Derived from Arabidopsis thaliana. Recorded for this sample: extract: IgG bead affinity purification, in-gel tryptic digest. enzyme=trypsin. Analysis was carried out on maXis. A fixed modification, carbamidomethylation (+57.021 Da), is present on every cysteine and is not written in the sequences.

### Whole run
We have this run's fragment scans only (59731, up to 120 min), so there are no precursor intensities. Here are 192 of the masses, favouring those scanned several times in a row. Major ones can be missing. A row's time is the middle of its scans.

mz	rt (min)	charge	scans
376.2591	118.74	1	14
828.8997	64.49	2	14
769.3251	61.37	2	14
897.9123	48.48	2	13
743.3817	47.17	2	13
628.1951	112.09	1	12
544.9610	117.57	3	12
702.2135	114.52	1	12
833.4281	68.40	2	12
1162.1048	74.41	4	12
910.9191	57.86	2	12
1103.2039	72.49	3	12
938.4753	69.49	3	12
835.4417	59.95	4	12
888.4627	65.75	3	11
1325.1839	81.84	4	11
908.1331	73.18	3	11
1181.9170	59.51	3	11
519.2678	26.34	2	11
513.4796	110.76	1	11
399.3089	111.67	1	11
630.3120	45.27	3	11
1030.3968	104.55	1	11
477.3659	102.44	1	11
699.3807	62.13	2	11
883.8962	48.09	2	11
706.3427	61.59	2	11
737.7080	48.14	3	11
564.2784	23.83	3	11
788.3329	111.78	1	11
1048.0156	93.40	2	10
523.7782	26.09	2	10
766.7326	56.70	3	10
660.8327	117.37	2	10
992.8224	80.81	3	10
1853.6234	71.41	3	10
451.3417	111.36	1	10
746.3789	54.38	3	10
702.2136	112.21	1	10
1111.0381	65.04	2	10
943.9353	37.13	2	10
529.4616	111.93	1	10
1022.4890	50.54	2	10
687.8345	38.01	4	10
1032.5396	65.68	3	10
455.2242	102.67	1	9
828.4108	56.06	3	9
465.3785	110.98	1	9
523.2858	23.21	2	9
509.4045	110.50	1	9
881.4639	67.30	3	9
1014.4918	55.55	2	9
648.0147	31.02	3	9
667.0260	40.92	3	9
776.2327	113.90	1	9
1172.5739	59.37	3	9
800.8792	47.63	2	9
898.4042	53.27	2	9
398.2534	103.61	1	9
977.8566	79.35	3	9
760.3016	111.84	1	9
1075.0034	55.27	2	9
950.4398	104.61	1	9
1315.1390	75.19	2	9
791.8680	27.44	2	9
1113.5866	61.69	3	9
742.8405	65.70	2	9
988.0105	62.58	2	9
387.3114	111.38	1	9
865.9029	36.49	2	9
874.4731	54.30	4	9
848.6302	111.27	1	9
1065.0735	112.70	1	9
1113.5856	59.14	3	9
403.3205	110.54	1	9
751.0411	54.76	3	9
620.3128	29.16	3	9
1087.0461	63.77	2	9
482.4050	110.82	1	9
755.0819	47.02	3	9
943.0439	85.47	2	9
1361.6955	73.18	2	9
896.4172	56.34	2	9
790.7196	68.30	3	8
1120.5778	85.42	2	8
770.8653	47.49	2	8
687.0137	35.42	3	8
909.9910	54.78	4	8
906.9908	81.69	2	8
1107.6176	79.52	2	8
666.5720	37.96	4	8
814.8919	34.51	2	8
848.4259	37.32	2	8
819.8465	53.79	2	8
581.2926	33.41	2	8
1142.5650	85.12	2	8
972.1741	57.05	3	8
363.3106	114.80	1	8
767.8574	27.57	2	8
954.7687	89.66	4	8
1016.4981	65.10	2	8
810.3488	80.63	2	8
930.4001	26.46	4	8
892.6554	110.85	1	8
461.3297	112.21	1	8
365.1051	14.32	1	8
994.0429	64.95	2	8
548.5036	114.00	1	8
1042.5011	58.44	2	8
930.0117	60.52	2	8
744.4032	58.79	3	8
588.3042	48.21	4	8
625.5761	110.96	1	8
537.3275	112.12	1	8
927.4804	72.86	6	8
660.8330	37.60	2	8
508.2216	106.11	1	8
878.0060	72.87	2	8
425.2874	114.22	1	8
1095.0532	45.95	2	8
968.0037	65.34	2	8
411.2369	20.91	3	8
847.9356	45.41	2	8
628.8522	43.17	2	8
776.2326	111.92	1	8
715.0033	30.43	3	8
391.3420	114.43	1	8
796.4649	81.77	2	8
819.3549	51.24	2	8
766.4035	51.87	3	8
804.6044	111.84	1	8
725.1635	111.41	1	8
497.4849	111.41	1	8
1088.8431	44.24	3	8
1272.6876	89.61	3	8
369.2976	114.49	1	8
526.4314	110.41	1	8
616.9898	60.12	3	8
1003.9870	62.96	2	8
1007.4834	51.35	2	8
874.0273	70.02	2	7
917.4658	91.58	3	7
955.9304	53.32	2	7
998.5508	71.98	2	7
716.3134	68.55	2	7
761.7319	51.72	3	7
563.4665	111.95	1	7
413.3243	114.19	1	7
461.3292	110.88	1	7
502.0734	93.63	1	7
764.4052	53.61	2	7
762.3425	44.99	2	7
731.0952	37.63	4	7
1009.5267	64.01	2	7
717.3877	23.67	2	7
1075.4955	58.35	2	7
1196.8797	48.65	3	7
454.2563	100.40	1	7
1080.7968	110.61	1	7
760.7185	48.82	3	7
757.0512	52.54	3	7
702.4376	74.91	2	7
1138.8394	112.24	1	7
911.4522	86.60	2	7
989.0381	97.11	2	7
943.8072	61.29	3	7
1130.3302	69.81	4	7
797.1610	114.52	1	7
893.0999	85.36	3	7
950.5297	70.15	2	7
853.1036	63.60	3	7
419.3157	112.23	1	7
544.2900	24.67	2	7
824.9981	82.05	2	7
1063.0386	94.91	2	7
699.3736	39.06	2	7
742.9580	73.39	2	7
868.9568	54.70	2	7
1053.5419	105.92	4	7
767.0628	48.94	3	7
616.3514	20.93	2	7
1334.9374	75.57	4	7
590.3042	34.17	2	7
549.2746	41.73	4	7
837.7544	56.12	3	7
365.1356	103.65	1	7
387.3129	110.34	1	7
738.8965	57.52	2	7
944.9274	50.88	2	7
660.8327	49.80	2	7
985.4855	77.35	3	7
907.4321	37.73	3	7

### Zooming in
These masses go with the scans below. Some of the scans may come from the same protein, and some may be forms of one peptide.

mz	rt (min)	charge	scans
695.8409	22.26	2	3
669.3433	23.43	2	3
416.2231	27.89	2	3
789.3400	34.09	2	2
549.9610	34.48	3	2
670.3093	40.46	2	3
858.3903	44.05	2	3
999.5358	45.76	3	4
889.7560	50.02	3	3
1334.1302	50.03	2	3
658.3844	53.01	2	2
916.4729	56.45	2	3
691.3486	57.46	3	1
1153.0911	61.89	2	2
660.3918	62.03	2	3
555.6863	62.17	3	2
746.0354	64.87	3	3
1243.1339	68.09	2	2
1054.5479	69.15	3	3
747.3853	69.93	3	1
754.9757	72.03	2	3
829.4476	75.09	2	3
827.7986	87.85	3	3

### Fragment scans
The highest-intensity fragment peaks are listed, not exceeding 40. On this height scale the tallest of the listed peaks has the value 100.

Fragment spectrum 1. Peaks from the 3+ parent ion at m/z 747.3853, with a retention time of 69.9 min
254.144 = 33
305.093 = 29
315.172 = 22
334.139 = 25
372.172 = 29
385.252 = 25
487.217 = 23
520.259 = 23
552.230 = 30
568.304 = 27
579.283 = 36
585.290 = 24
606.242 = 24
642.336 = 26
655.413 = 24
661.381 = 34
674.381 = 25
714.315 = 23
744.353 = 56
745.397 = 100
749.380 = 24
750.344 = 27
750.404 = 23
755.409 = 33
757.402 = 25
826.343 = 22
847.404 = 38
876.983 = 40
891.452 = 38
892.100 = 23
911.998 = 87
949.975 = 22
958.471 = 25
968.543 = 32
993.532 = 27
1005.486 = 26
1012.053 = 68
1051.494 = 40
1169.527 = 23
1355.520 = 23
Sequence: GCSIAELYELVQHAGNILPR - 0.90
Source protein: Vacuolar protein sorting-associated protein 35C (VPS35C, A8R7K9)
Matched peaks: y16^2+ at 911.998, y18^2+ at 1012.053, y13^2+ at 755.409, y17^2+ at 968.543, b3 at 305.093, y3 at 385.252

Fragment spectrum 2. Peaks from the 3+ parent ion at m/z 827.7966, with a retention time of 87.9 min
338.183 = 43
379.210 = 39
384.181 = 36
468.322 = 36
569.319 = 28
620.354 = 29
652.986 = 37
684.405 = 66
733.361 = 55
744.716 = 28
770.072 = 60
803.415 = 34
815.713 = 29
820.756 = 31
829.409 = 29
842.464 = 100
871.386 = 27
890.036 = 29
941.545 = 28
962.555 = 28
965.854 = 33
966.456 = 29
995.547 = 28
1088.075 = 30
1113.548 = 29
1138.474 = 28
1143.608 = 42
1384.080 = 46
Sequence: ILQLLSETVEVLSDVSAPDLALR - 0.60
Source protein: Vacuolar protein sorting-associated protein 35C (VPS35C, A8R7K9), if the peptide is right
Matched peaks: y8 at 842.464, y6 at 684.405, y11 at 1143.608, b4 at 468.322, y9 at 941.545

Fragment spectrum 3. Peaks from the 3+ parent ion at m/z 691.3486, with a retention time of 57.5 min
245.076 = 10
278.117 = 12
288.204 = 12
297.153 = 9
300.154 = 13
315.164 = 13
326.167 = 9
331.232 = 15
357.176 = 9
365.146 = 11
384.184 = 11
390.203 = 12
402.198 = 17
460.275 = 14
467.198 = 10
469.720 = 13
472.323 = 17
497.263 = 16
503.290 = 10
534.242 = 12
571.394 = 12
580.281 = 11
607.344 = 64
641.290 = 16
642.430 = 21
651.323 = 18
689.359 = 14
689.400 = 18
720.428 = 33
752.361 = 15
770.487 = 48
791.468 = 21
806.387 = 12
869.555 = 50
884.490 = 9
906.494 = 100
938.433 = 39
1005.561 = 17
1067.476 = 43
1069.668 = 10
Sequence: NNTHIATADEVDALFELAK - 0.99
Source protein: Vacuolar protein sorting-associated protein 35C (VPS35C, A8R7K9)
Matched peaks: y8 at 906.494, y5 at 607.344, b10 at 1067.476, b9 at 938.433, y6 at 720.428, y7 at 791.468, b6 at 651.323, y9 at 1005.561, b12^2+ at 641.290, b7 at 752.361, y3 at 331.232, y4 at 460.275, b9^2+ at 469.720, internal DAL at 300.154, b8-17 at 806.387, b10^2+ at 534.242, internal LFE at 390.203, b5 at 580.281, y9^2+ at 503.290, b4 at 467.198, internal DE at 245.076, b6^2+ at 326.167

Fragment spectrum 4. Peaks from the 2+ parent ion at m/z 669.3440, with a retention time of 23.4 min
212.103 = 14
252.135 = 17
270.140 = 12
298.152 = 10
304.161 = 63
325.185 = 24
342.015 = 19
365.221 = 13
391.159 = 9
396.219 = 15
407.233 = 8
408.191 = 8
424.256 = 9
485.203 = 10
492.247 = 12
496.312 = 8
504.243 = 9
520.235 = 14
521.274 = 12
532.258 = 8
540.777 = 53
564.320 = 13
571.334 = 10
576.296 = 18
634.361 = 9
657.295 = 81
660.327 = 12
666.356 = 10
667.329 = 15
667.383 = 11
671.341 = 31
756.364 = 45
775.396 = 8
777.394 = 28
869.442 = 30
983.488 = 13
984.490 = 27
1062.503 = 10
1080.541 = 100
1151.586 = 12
Sequence: SVAPNLVHTDER - 0.99
Source protein: NADH dehydrogenase [ubiquinone] iron-sulfur protein 1, mitochondrial (EMB1467, Q9FGI6)
Matched peaks: y9 at 1080.541, y5 at 657.295, y2 at 304.161, y9^2+ at 540.777, y6 at 756.364, y7 at 869.442, internal PNL at 325.185, y10^2+ at 576.296, y4 at 520.235, internal PN at 212.103, y8 at 983.488, b6-18 at 564.320, y8^2+ at 492.247, y10 at 1151.586, internal PNLV at 424.256, y9-17^2+ at 532.258

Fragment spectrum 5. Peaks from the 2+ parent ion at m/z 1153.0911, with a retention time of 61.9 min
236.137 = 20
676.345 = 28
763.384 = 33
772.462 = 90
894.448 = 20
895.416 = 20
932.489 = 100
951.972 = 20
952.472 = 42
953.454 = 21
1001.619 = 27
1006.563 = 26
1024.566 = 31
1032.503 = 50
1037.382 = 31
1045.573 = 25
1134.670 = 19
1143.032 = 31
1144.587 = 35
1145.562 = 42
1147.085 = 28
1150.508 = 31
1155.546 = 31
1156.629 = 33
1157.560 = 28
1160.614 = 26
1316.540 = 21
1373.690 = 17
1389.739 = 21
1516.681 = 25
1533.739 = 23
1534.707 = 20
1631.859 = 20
Sequence: LMTSELSGNVIDICPVGALTSK - 0.60
Source protein: NADH dehydrogenase [ubiquinone] iron-sulfur protein 1, mitochondrial (EMB1467, Q9FGI6), if the peptide is right
Matched peaks: y9 at 932.489, y8 at 772.462, b10 at 1032.503, precursor-17^2+ at 1144.587, y11 at 1160.614, y10 at 1045.573, b14-17 at 1516.681, b14 at 1533.739, b13 at 1373.690

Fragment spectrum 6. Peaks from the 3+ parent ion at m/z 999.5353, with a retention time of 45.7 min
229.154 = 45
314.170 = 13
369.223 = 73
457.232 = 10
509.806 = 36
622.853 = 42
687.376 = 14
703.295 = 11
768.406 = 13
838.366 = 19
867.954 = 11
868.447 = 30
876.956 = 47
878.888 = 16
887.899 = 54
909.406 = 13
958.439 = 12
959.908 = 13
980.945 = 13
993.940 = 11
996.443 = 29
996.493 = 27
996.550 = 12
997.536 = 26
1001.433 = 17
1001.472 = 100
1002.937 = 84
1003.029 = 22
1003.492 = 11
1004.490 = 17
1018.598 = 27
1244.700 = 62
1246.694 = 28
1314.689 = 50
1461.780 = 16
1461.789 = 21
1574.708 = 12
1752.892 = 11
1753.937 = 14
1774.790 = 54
Sequence: IVSKPELQSPESAAVSEPEPPTQILPPR - 0.60
Source protein: NADH dehydrogenase [ubiquinone] iron-sulfur protein 1, mitochondrial (EMB1467, Q9FGI6), if the peptide is right
Matched peaks: y3 at 369.223, y11 at 1244.700, b25^2+ at 1314.689, b17^2+ at 876.956, y11^2+ at 622.853, y9^2+ at 509.806, b17-17^2+ at 868.447, y9 at 1018.598, y12^2+ at 687.376, b17 at 1752.892, b17-18^2+ at 867.954

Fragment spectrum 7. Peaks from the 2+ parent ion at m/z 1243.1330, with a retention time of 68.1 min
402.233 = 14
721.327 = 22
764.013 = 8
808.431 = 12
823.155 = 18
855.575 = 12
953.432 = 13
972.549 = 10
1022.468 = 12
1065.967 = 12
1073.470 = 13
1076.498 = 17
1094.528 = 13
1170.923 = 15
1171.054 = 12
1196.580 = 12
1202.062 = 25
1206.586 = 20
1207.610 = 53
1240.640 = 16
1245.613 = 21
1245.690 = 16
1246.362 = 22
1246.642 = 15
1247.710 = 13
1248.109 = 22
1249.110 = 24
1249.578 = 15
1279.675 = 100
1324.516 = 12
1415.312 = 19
Sequence: LSNYAASSVEALPNFLQVEAFSK - 0.60
Source protein: Vacuolar protein sorting-associated protein 35C (VPS35C, A8R7K9), if the peptide is right
Matched peaks: y11 at 1279.675, b12 at 1206.586, b11-17 at 1076.498, y7 at 808.431, b10 at 1022.468

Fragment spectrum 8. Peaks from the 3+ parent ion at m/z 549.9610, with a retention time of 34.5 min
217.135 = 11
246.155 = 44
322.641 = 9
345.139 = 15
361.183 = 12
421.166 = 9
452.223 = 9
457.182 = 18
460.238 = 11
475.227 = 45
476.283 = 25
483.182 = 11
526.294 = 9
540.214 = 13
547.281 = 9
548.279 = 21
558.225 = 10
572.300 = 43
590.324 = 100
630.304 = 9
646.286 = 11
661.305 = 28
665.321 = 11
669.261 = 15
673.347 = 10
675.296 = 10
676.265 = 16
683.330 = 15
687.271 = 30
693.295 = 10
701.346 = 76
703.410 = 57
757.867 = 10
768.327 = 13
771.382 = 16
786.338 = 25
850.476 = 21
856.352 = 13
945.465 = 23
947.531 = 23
Sequence: KVESGAEPFINSTLR - 0.90
Source protein: Vacuolar protein sorting-associated protein 35C (VPS35C, A8R7K9)
Matched peaks: y5 at 590.324, b7 at 701.346, y6 at 703.410, b6 at 572.300, y4 at 476.283, y8 at 947.531, b9 at 945.465, y7 at 850.476, b7-18 at 683.330, internal ESGA at 345.139, a7 at 673.347

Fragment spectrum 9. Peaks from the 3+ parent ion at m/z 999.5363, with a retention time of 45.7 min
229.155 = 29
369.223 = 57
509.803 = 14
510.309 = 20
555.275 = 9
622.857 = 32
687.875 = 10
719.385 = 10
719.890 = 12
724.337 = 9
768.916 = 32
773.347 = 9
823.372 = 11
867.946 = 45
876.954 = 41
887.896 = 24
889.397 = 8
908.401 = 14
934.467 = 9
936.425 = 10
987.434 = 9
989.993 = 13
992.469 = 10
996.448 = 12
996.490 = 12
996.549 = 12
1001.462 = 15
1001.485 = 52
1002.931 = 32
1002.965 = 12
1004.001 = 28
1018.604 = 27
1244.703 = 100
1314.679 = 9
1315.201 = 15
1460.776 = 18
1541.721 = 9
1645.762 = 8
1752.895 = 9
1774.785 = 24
Sequence: IVSKPELQSPESAAVSEPEPPTQILPPR - 0.60
Source protein: NADH dehydrogenase [ubiquinone] iron-sulfur protein 1, mitochondrial (EMB1467, Q9FGI6), if the peptide is right
Matched peaks: y11 at 1244.703, y3 at 369.223, b17-18^2+ at 867.946, b17^2+ at 876.954, y11^2+ at 622.857, b15^2+ at 768.916, y9 at 1018.604, y13 at 1460.776, y9^2+ at 509.803, b19^2+ at 989.993, b14^2+ iso1 at 719.890, b14^2+ at 719.385, internal PELQS at 555.275, b25^2+ at 1314.679, b17 at 1752.895

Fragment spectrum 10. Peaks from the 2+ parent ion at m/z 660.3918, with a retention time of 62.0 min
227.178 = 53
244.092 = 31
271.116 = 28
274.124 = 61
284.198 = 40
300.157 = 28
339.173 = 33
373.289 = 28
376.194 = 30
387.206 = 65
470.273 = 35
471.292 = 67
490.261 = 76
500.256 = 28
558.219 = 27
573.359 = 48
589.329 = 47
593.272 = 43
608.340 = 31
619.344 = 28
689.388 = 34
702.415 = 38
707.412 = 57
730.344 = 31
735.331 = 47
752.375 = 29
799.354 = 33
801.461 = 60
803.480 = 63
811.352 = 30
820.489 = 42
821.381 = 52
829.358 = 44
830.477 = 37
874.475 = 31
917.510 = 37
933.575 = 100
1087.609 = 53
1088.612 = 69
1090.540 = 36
Sequence: AMAIILVQSVFK - 0.90
Source protein: Vacuolar protein sorting-associated protein 35C (VPS35C, A8R7K9)
Matched peaks: y8 at 933.575, b4 at 387.206, y7-17 at 803.480, b3 at 274.124, y6 at 707.412, y7 at 820.489, y6-18 at 689.388, y5 at 608.340

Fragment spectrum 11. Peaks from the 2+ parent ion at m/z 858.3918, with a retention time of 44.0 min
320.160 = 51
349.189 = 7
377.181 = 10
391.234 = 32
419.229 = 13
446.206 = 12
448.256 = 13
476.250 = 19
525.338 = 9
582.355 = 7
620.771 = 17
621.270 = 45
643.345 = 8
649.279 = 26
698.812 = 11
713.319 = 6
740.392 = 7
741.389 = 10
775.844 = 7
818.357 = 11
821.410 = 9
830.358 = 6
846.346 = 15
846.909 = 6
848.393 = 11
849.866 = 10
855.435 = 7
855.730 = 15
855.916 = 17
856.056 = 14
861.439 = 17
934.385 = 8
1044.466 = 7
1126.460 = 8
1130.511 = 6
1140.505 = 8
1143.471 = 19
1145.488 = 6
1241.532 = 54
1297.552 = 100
Sequence: VGYVGPPAEFNYDCK - 0.90
Source protein: NADH dehydrogenase [ubiquinone] iron-sulfur protein 1, mitochondrial (EMB1467, Q9FGI6)
Matched peaks: y11 at 1297.552, b3 at 320.160, a4 at 391.234, y11^2+ at 649.279, y9 at 1143.471, b5 at 476.250, y10^2+ at 620.771, y6 at 846.346, b4 at 419.229, a5 at 448.256, y12^2+ at 698.812, internal GYVG at 377.181, b8 at 741.389, y9-17 at 1126.460

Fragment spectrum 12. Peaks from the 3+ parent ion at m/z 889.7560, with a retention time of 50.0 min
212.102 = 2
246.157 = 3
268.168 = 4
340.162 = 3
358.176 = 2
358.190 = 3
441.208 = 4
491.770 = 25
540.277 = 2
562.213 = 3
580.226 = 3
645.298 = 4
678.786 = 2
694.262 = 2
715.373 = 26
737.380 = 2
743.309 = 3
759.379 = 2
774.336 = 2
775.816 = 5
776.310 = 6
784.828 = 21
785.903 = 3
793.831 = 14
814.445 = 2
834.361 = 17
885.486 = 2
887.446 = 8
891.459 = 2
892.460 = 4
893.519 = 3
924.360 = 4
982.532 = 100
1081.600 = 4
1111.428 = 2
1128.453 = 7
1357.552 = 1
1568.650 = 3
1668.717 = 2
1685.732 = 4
Sequence: EGTYENTEGFTQQTVPAVPTVGDAR - 0.90
Source protein: NADH dehydrogenase [ubiquinone] iron-sulfur protein 1, mitochondrial (EMB1467, Q9FGI6)
Matched peaks: y10 at 982.532, y7 at 715.373, y10^2+ at 491.770, b10 at 1128.453, b8 at 924.360, b15 at 1685.732, internal VPA at 268.168, y11 at 1081.600, y2 at 246.157, b5 at 580.226, b14-18 at 1568.650, b5-18 at 562.213, y7^2+ at 358.190, y9 at 885.486, b10-17 at 1111.428, y8 at 814.445, b15-17 at 1668.717, b6 at 694.262, b12 at 1357.552

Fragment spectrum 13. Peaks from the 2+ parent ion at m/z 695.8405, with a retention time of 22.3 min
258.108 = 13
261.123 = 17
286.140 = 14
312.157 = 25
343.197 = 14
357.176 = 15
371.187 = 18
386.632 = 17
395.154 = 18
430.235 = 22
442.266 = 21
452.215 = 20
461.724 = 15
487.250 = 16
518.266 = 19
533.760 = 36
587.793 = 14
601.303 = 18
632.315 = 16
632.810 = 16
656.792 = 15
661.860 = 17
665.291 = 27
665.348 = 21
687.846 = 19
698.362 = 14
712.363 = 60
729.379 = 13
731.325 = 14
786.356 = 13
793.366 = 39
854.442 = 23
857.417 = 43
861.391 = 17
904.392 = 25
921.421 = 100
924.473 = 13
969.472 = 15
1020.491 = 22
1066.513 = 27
Sequence: IADAVQQM(+15.99)ANASR - 0.90
Source protein: Vacuolar protein sorting-associated protein 35C (VPS35C, A8R7K9)
Matched peaks: y8 at 921.421, y8-64 at 857.417, y7 at 793.366, y6 at 665.291, y8-17 at 904.392, y9 at 1020.491, y8-18^2+ at 452.215, y5 at 518.266, y6-64 at 601.303, b4 at 371.187, internal ADAV at 357.176, internal DAV at 286.140, a4 at 343.197, internal ADA at 258.108

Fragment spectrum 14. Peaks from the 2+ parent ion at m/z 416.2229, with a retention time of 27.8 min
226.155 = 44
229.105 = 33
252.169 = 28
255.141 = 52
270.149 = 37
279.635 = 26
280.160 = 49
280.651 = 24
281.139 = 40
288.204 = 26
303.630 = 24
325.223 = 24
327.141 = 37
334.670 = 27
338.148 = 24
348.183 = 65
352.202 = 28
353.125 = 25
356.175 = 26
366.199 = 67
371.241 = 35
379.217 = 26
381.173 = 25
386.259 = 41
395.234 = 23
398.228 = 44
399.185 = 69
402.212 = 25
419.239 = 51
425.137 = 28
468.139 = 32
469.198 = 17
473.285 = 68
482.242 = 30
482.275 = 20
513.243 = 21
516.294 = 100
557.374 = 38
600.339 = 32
Sequence: LSDPMIR - 0.50
Source protein: NADH dehydrogenase [ubiquinone] iron-sulfur protein 1, mitochondrial (EMB1467, Q9FGI6), if the peptide is right
Matched peaks: y4 at 516.294, y3 at 419.239, y2 at 288.204, y3-17 at 402.212

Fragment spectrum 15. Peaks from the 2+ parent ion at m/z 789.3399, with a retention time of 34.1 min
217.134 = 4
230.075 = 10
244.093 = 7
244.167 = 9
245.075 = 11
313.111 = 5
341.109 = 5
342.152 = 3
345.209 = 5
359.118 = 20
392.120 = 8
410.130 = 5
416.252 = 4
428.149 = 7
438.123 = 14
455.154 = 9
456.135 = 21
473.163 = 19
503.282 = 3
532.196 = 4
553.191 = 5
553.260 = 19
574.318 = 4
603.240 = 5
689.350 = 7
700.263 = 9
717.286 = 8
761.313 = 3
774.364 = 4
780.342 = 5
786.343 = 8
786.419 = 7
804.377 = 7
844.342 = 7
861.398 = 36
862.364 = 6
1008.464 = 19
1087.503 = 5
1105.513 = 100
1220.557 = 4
Sequence: GGDENPFGDDASATPK - 0.99
Source protein: Vacuolar protein sorting-associated protein 35C (VPS35C, A8R7K9)
Matched peaks: y11 at 1105.513, y9 at 861.398, b5-17 at 456.135, b4 at 359.118, y10 at 1008.464, b5 at 473.163, y11^2+ at 553.260, internal DE at 245.075, b3 at 230.075, y2 at 244.167, b5-18 at 455.154, b7-17 at 700.263, b7 at 717.286, y7 at 689.350, internal EN at 244.093, y8 at 804.377, b6-17 at 553.191, y3 at 345.209, precursor-18^2+ at 780.342, y11-18 at 1087.503, internal PFGDDA at 603.240, b4-18 at 341.109, y6 at 574.318, y4 at 416.252, y5 at 503.282

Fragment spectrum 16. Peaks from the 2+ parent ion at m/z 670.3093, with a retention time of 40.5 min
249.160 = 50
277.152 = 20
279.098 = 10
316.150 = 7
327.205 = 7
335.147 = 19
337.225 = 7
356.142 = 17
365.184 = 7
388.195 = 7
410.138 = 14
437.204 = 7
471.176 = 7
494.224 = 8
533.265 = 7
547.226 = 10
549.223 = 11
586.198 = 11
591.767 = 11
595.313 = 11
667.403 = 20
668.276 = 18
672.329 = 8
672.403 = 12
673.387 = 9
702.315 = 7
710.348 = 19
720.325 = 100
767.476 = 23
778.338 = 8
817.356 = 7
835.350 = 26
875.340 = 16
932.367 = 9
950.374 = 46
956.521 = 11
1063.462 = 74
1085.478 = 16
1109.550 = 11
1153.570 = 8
Sequence: LYIDDPEEMSK - 0.99
Source protein: Vacuolar protein sorting-associated protein 35C (VPS35C, A8R7K9)
Matched peaks: y6 at 720.325, y9 at 1063.462, a2 at 249.160, y8 at 950.374, y7 at 835.350, b2 at 277.152, internal PEE at 356.142, y8-18 at 932.367, y4 at 494.224, y7-18 at 817.356, y6-18 at 702.315, y3 at 365.184

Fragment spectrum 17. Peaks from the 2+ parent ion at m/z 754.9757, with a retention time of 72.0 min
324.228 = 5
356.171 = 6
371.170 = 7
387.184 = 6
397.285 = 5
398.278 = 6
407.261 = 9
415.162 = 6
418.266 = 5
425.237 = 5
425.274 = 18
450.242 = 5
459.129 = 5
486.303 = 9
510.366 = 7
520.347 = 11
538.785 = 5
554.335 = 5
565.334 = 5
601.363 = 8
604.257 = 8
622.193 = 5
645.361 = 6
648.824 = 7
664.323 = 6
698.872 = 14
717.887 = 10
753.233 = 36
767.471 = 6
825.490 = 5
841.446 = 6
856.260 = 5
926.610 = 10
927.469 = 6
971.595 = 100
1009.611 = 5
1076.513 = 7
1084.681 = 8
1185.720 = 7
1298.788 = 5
Sequence: LPLTIPPLVFSALK - 0.90
Source protein: Vacuolar protein sorting-associated protein 35C (VPS35C, A8R7K9)
Matched peaks: y9 at 971.595, b4 at 425.274, b5-18 at 520.347, b9-18 at 926.610, b4-18 at 407.261, y9^2+ at 486.303, y10 at 1084.681, y11 at 1185.720, b3 at 324.228, y12 at 1298.788, y4 at 418.266, internal PPLVF at 554.335, y5 at 565.334

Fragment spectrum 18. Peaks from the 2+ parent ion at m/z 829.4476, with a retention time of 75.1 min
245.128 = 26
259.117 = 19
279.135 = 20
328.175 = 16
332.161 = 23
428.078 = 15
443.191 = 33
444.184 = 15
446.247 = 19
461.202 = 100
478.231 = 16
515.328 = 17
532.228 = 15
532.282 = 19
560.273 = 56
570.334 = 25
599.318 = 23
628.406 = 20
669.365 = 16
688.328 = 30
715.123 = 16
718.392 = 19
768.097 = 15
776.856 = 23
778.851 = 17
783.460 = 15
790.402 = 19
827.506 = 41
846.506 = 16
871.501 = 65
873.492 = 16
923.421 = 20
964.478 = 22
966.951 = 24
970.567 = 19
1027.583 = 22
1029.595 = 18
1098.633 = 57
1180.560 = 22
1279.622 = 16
Sequence: (+26.02)-FASEVAGVQDLGILGR - 0.90
Source protein: NADH dehydrogenase [ubiquinone] iron-sulfur protein 1, mitochondrial (EMB1467, Q9FGI6)
Matched peaks: b4 at 461.202, y8 at 871.501, y11 at 1098.633, b5 at 560.273, b4-18 at 443.191, b7 at 688.328, b2 at 245.128, b3 at 332.161, y10 at 1027.583, y6 at 628.406, y9 at 970.567, y5 at 515.328

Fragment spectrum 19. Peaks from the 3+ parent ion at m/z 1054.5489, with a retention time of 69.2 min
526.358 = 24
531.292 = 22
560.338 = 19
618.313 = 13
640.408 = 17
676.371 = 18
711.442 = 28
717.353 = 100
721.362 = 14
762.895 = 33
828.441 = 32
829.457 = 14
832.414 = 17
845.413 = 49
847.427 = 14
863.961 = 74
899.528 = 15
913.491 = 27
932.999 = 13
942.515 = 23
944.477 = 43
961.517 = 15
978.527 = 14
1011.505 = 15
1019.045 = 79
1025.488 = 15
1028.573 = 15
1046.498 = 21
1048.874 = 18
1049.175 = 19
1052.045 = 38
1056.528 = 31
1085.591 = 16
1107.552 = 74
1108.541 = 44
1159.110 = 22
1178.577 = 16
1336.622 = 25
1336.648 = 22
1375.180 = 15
Sequence: VVTLLNASTGENETLLAVGTAYVQGEDVAAR - 0.90
Source protein: Cleavage and polyadenylation specificity factor subunit 1 (CPSF160, Q9FGR0)
Matched peaks: y7 at 717.353, y10 at 1107.552, y8 at 845.413, y9 at 944.477, b7 at 711.442, b5 at 526.358, y13 at 1336.648, y5 at 531.292, precursor-17^3+ at 1048.874, b6 at 640.408, b11 at 1085.591, y11 at 1178.577, b9 at 899.528, y27^2+ at 1375.180

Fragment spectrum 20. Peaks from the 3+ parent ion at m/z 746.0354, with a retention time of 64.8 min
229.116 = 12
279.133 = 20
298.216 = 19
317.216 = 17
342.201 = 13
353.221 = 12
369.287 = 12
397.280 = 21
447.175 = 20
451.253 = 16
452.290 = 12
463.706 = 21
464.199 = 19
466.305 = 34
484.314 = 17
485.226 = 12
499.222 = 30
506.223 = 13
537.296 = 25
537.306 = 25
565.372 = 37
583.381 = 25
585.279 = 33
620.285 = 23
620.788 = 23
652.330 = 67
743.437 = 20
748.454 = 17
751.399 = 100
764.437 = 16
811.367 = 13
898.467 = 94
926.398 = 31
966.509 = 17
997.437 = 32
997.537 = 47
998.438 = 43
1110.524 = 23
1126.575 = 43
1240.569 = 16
Sequence: VHFSNPEDAIEVFVDGYAVK - 0.99
Source protein: NADH dehydrogenase [ubiquinone] iron-sulfur protein 1, mitochondrial (EMB1467, Q9FGI6)
Matched peaks: y7 at 751.399, y8 at 898.467, y6 at 652.330, y9 at 997.537, y10 at 1126.575, b5 at 585.279, b9 at 997.437, b8 at 926.398, b9^2+ at 499.222, y5 at 537.306, b11^2+ iso1 at 620.788, b10 at 1110.524, b11^2+ at 620.285, b8^2+ at 463.706, y3 at 317.216, b7 at 811.367, internal IEV at 342.201, internal EV at 229.116

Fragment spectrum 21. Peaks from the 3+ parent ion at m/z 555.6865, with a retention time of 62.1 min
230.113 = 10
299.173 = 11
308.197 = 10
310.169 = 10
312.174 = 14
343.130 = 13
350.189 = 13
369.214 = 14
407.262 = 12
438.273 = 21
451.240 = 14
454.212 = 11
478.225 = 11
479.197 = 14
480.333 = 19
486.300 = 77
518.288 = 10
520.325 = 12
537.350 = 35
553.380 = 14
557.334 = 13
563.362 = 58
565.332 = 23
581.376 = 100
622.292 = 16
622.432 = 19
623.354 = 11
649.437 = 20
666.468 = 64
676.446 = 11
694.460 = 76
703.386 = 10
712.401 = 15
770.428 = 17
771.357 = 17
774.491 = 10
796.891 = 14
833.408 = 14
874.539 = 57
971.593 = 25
Compared with scan 17, the neutral mass is about 156.10 Da heavier. The peaks in common include scan 17's y5, y9 and y9^2+. Moved by the same mass: that scan's b3 to 480.333 (b4 here), b4 to 581.376 (b5 here).
Sequence: RLPLTIPPLVFSALK - 0.90
Source protein: Vacuolar protein sorting-associated protein 35C (VPS35C, A8R7K9)
Matched peaks: b5 at 581.376, y9^2+ at 486.300, b6 at 694.460, a6 at 666.468, b5-18 at 563.362, y8 at 874.539, y9 at 971.593, y5 at 565.332, b4 at 480.333, a5 at 553.380, internal PPLV at 407.262, b6-18 at 676.446, internal IPP at 308.197, b7-17 at 774.491

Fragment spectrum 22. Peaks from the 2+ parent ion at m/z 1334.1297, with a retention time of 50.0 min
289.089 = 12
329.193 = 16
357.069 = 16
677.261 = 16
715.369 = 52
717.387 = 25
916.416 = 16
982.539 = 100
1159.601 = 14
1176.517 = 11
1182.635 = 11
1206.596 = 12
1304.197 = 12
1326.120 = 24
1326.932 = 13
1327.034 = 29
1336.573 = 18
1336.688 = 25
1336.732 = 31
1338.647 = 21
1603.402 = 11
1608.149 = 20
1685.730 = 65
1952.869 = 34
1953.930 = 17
The same neutral mass as scan 12, at another charge and at about the same time. The peaks in common include scan 12's b15, y7 and y10.
Sequence: EGTYENTEGFTQQTVPAVPTVGDAR - 0.60
Source protein: NADH dehydrogenase [ubiquinone] iron-sulfur protein 1, mitochondrial (EMB1467, Q9FGI6), if the peptide is right
Matched peaks: y10 at 982.539, b15 at 1685.730, y7 at 715.369, b18 at 1952.869, y12 at 1182.635

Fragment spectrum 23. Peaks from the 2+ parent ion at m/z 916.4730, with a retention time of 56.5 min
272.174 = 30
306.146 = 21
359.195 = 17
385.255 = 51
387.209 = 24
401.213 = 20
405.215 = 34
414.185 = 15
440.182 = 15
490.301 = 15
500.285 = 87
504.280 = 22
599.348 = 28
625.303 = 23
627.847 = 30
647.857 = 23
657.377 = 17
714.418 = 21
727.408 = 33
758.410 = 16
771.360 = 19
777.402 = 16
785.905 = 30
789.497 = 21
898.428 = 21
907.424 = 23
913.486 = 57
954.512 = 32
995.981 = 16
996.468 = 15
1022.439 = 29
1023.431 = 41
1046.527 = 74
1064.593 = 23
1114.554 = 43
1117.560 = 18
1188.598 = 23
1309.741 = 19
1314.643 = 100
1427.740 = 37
Sequence: GFTVLQACEVAGVDIPR - 0.99
Source protein: NADH dehydrogenase [ubiquinone] iron-sulfur protein 1, mitochondrial (EMB1467, Q9FGI6)
Matched peaks: y12 at 1314.643, y4 at 500.285, y3 at 385.255, y13 at 1427.740, b4 at 405.215, y7 at 727.408, y2 at 272.174, y5 at 599.348, b4-18 at 387.209, b3 at 306.146

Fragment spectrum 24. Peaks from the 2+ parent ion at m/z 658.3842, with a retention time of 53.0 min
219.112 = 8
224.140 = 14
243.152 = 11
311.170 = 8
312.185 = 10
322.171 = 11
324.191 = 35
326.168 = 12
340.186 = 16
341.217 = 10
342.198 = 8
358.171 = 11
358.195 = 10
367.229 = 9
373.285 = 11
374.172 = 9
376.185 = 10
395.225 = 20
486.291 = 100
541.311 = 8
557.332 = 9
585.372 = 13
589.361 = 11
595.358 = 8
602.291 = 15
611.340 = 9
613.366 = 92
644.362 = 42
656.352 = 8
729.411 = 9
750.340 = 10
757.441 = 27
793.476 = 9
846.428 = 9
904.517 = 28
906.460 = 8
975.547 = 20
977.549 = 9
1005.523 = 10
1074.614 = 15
Sequence: QIVAFLSAPLEK - 0.99
Source protein: Vacuolar protein sorting-associated protein 35C (VPS35C, A8R7K9)
Matched peaks: y4 at 486.291, y6 at 644.362, b3-17 at 324.191, y8 at 904.517, y7 at 757.441, y9 at 975.547, b4-17 at 395.225, internal PLE at 340.186, y10 at 1074.614, b2-18 at 224.140, b3 at 341.217, y5 at 557.332, internal AF at 219.112, b5-18 at 541.311

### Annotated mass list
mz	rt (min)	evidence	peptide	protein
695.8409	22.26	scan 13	IADAVQQM(+15.99)ANASR	VPS35C
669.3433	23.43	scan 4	SVAPNLVHTDER	EMB1467
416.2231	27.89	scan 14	LSDPMIR (only a guess)	EMB1467, if the peptide is right
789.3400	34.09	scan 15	GGDENPFGDDASATPK	VPS35C
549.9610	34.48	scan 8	KVESGAEPFINSTLR	VPS35C
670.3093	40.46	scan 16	LYIDDPEEMSK	VPS35C
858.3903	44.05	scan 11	VGYVGPPAEFNYDCK	EMB1467
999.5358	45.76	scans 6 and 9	IVSKPELQSPESAAVSEPEPPTQILPPR (uncertain)	EMB1467, if the peptide is right
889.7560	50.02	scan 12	EGTYENTEGFTQQTVPAVPTVGDAR	EMB1467
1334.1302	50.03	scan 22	EGTYENTEGFTQQTVPAVPTVGDAR (uncertain)	EMB1467, if the peptide is right
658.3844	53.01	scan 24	QIVAFLSAPLEK	VPS35C
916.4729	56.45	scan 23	GFTVLQACEVAGVDIPR	EMB1467
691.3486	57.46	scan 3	NNTHIATADEVDALFELAK	VPS35C
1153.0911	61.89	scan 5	LMTSELSGNVIDICPVGALTSK (uncertain)	EMB1467, if the peptide is right
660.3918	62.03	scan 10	AMAIILVQSVFK	VPS35C
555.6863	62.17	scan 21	RLPLTIPPLVFSALK	VPS35C
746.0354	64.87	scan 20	VHFSNPEDAIEVFVDGYAVK	EMB1467
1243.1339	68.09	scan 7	LSNYAASSVEALPNFLQVEAFSK (uncertain)	VPS35C, if the peptide is right
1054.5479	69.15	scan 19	VVTLLNASTGENETLLAVGTAYVQGEDVAAR	CPSF160
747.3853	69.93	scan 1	GCSIAELYELVQHAGNILPR	VPS35C
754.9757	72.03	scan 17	LPLTIPPLVFSALK	VPS35C
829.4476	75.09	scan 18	(+26.02)-FASEVAGVQDLGILGR	EMB1467
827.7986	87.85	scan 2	ILQLLSETVEVLSDVSAPDLALR (uncertain)	VPS35C, if the peptide is right

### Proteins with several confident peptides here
- Scans 1, 3, 8, 10, 13, 15, 16, 17, 21 and 24: 10 peptides of Vacuolar protein sorting-associated protein 35C (VPS35C, A8R7K9). These scans cover residues 82-101, 388-399, 426-456, 489-499, 515-529, 536-551, 691-703 and 750-764 of its 790 residues. Scans 2 and 7 may belong here too.
- Scans 4, 11, 12, 18, 20 and 23: 6 peptides of NADH dehydrogenase [ubiquinone] iron-sulfur protein 1, mitochondrial (EMB1467, Q9FGI6). These scans cover residues 65-84, 88-104, 227-242, 469-483, 627-651 and 682-693 of its 748 residues. Scans 5, 6, 9, 14 and 22 may belong here too.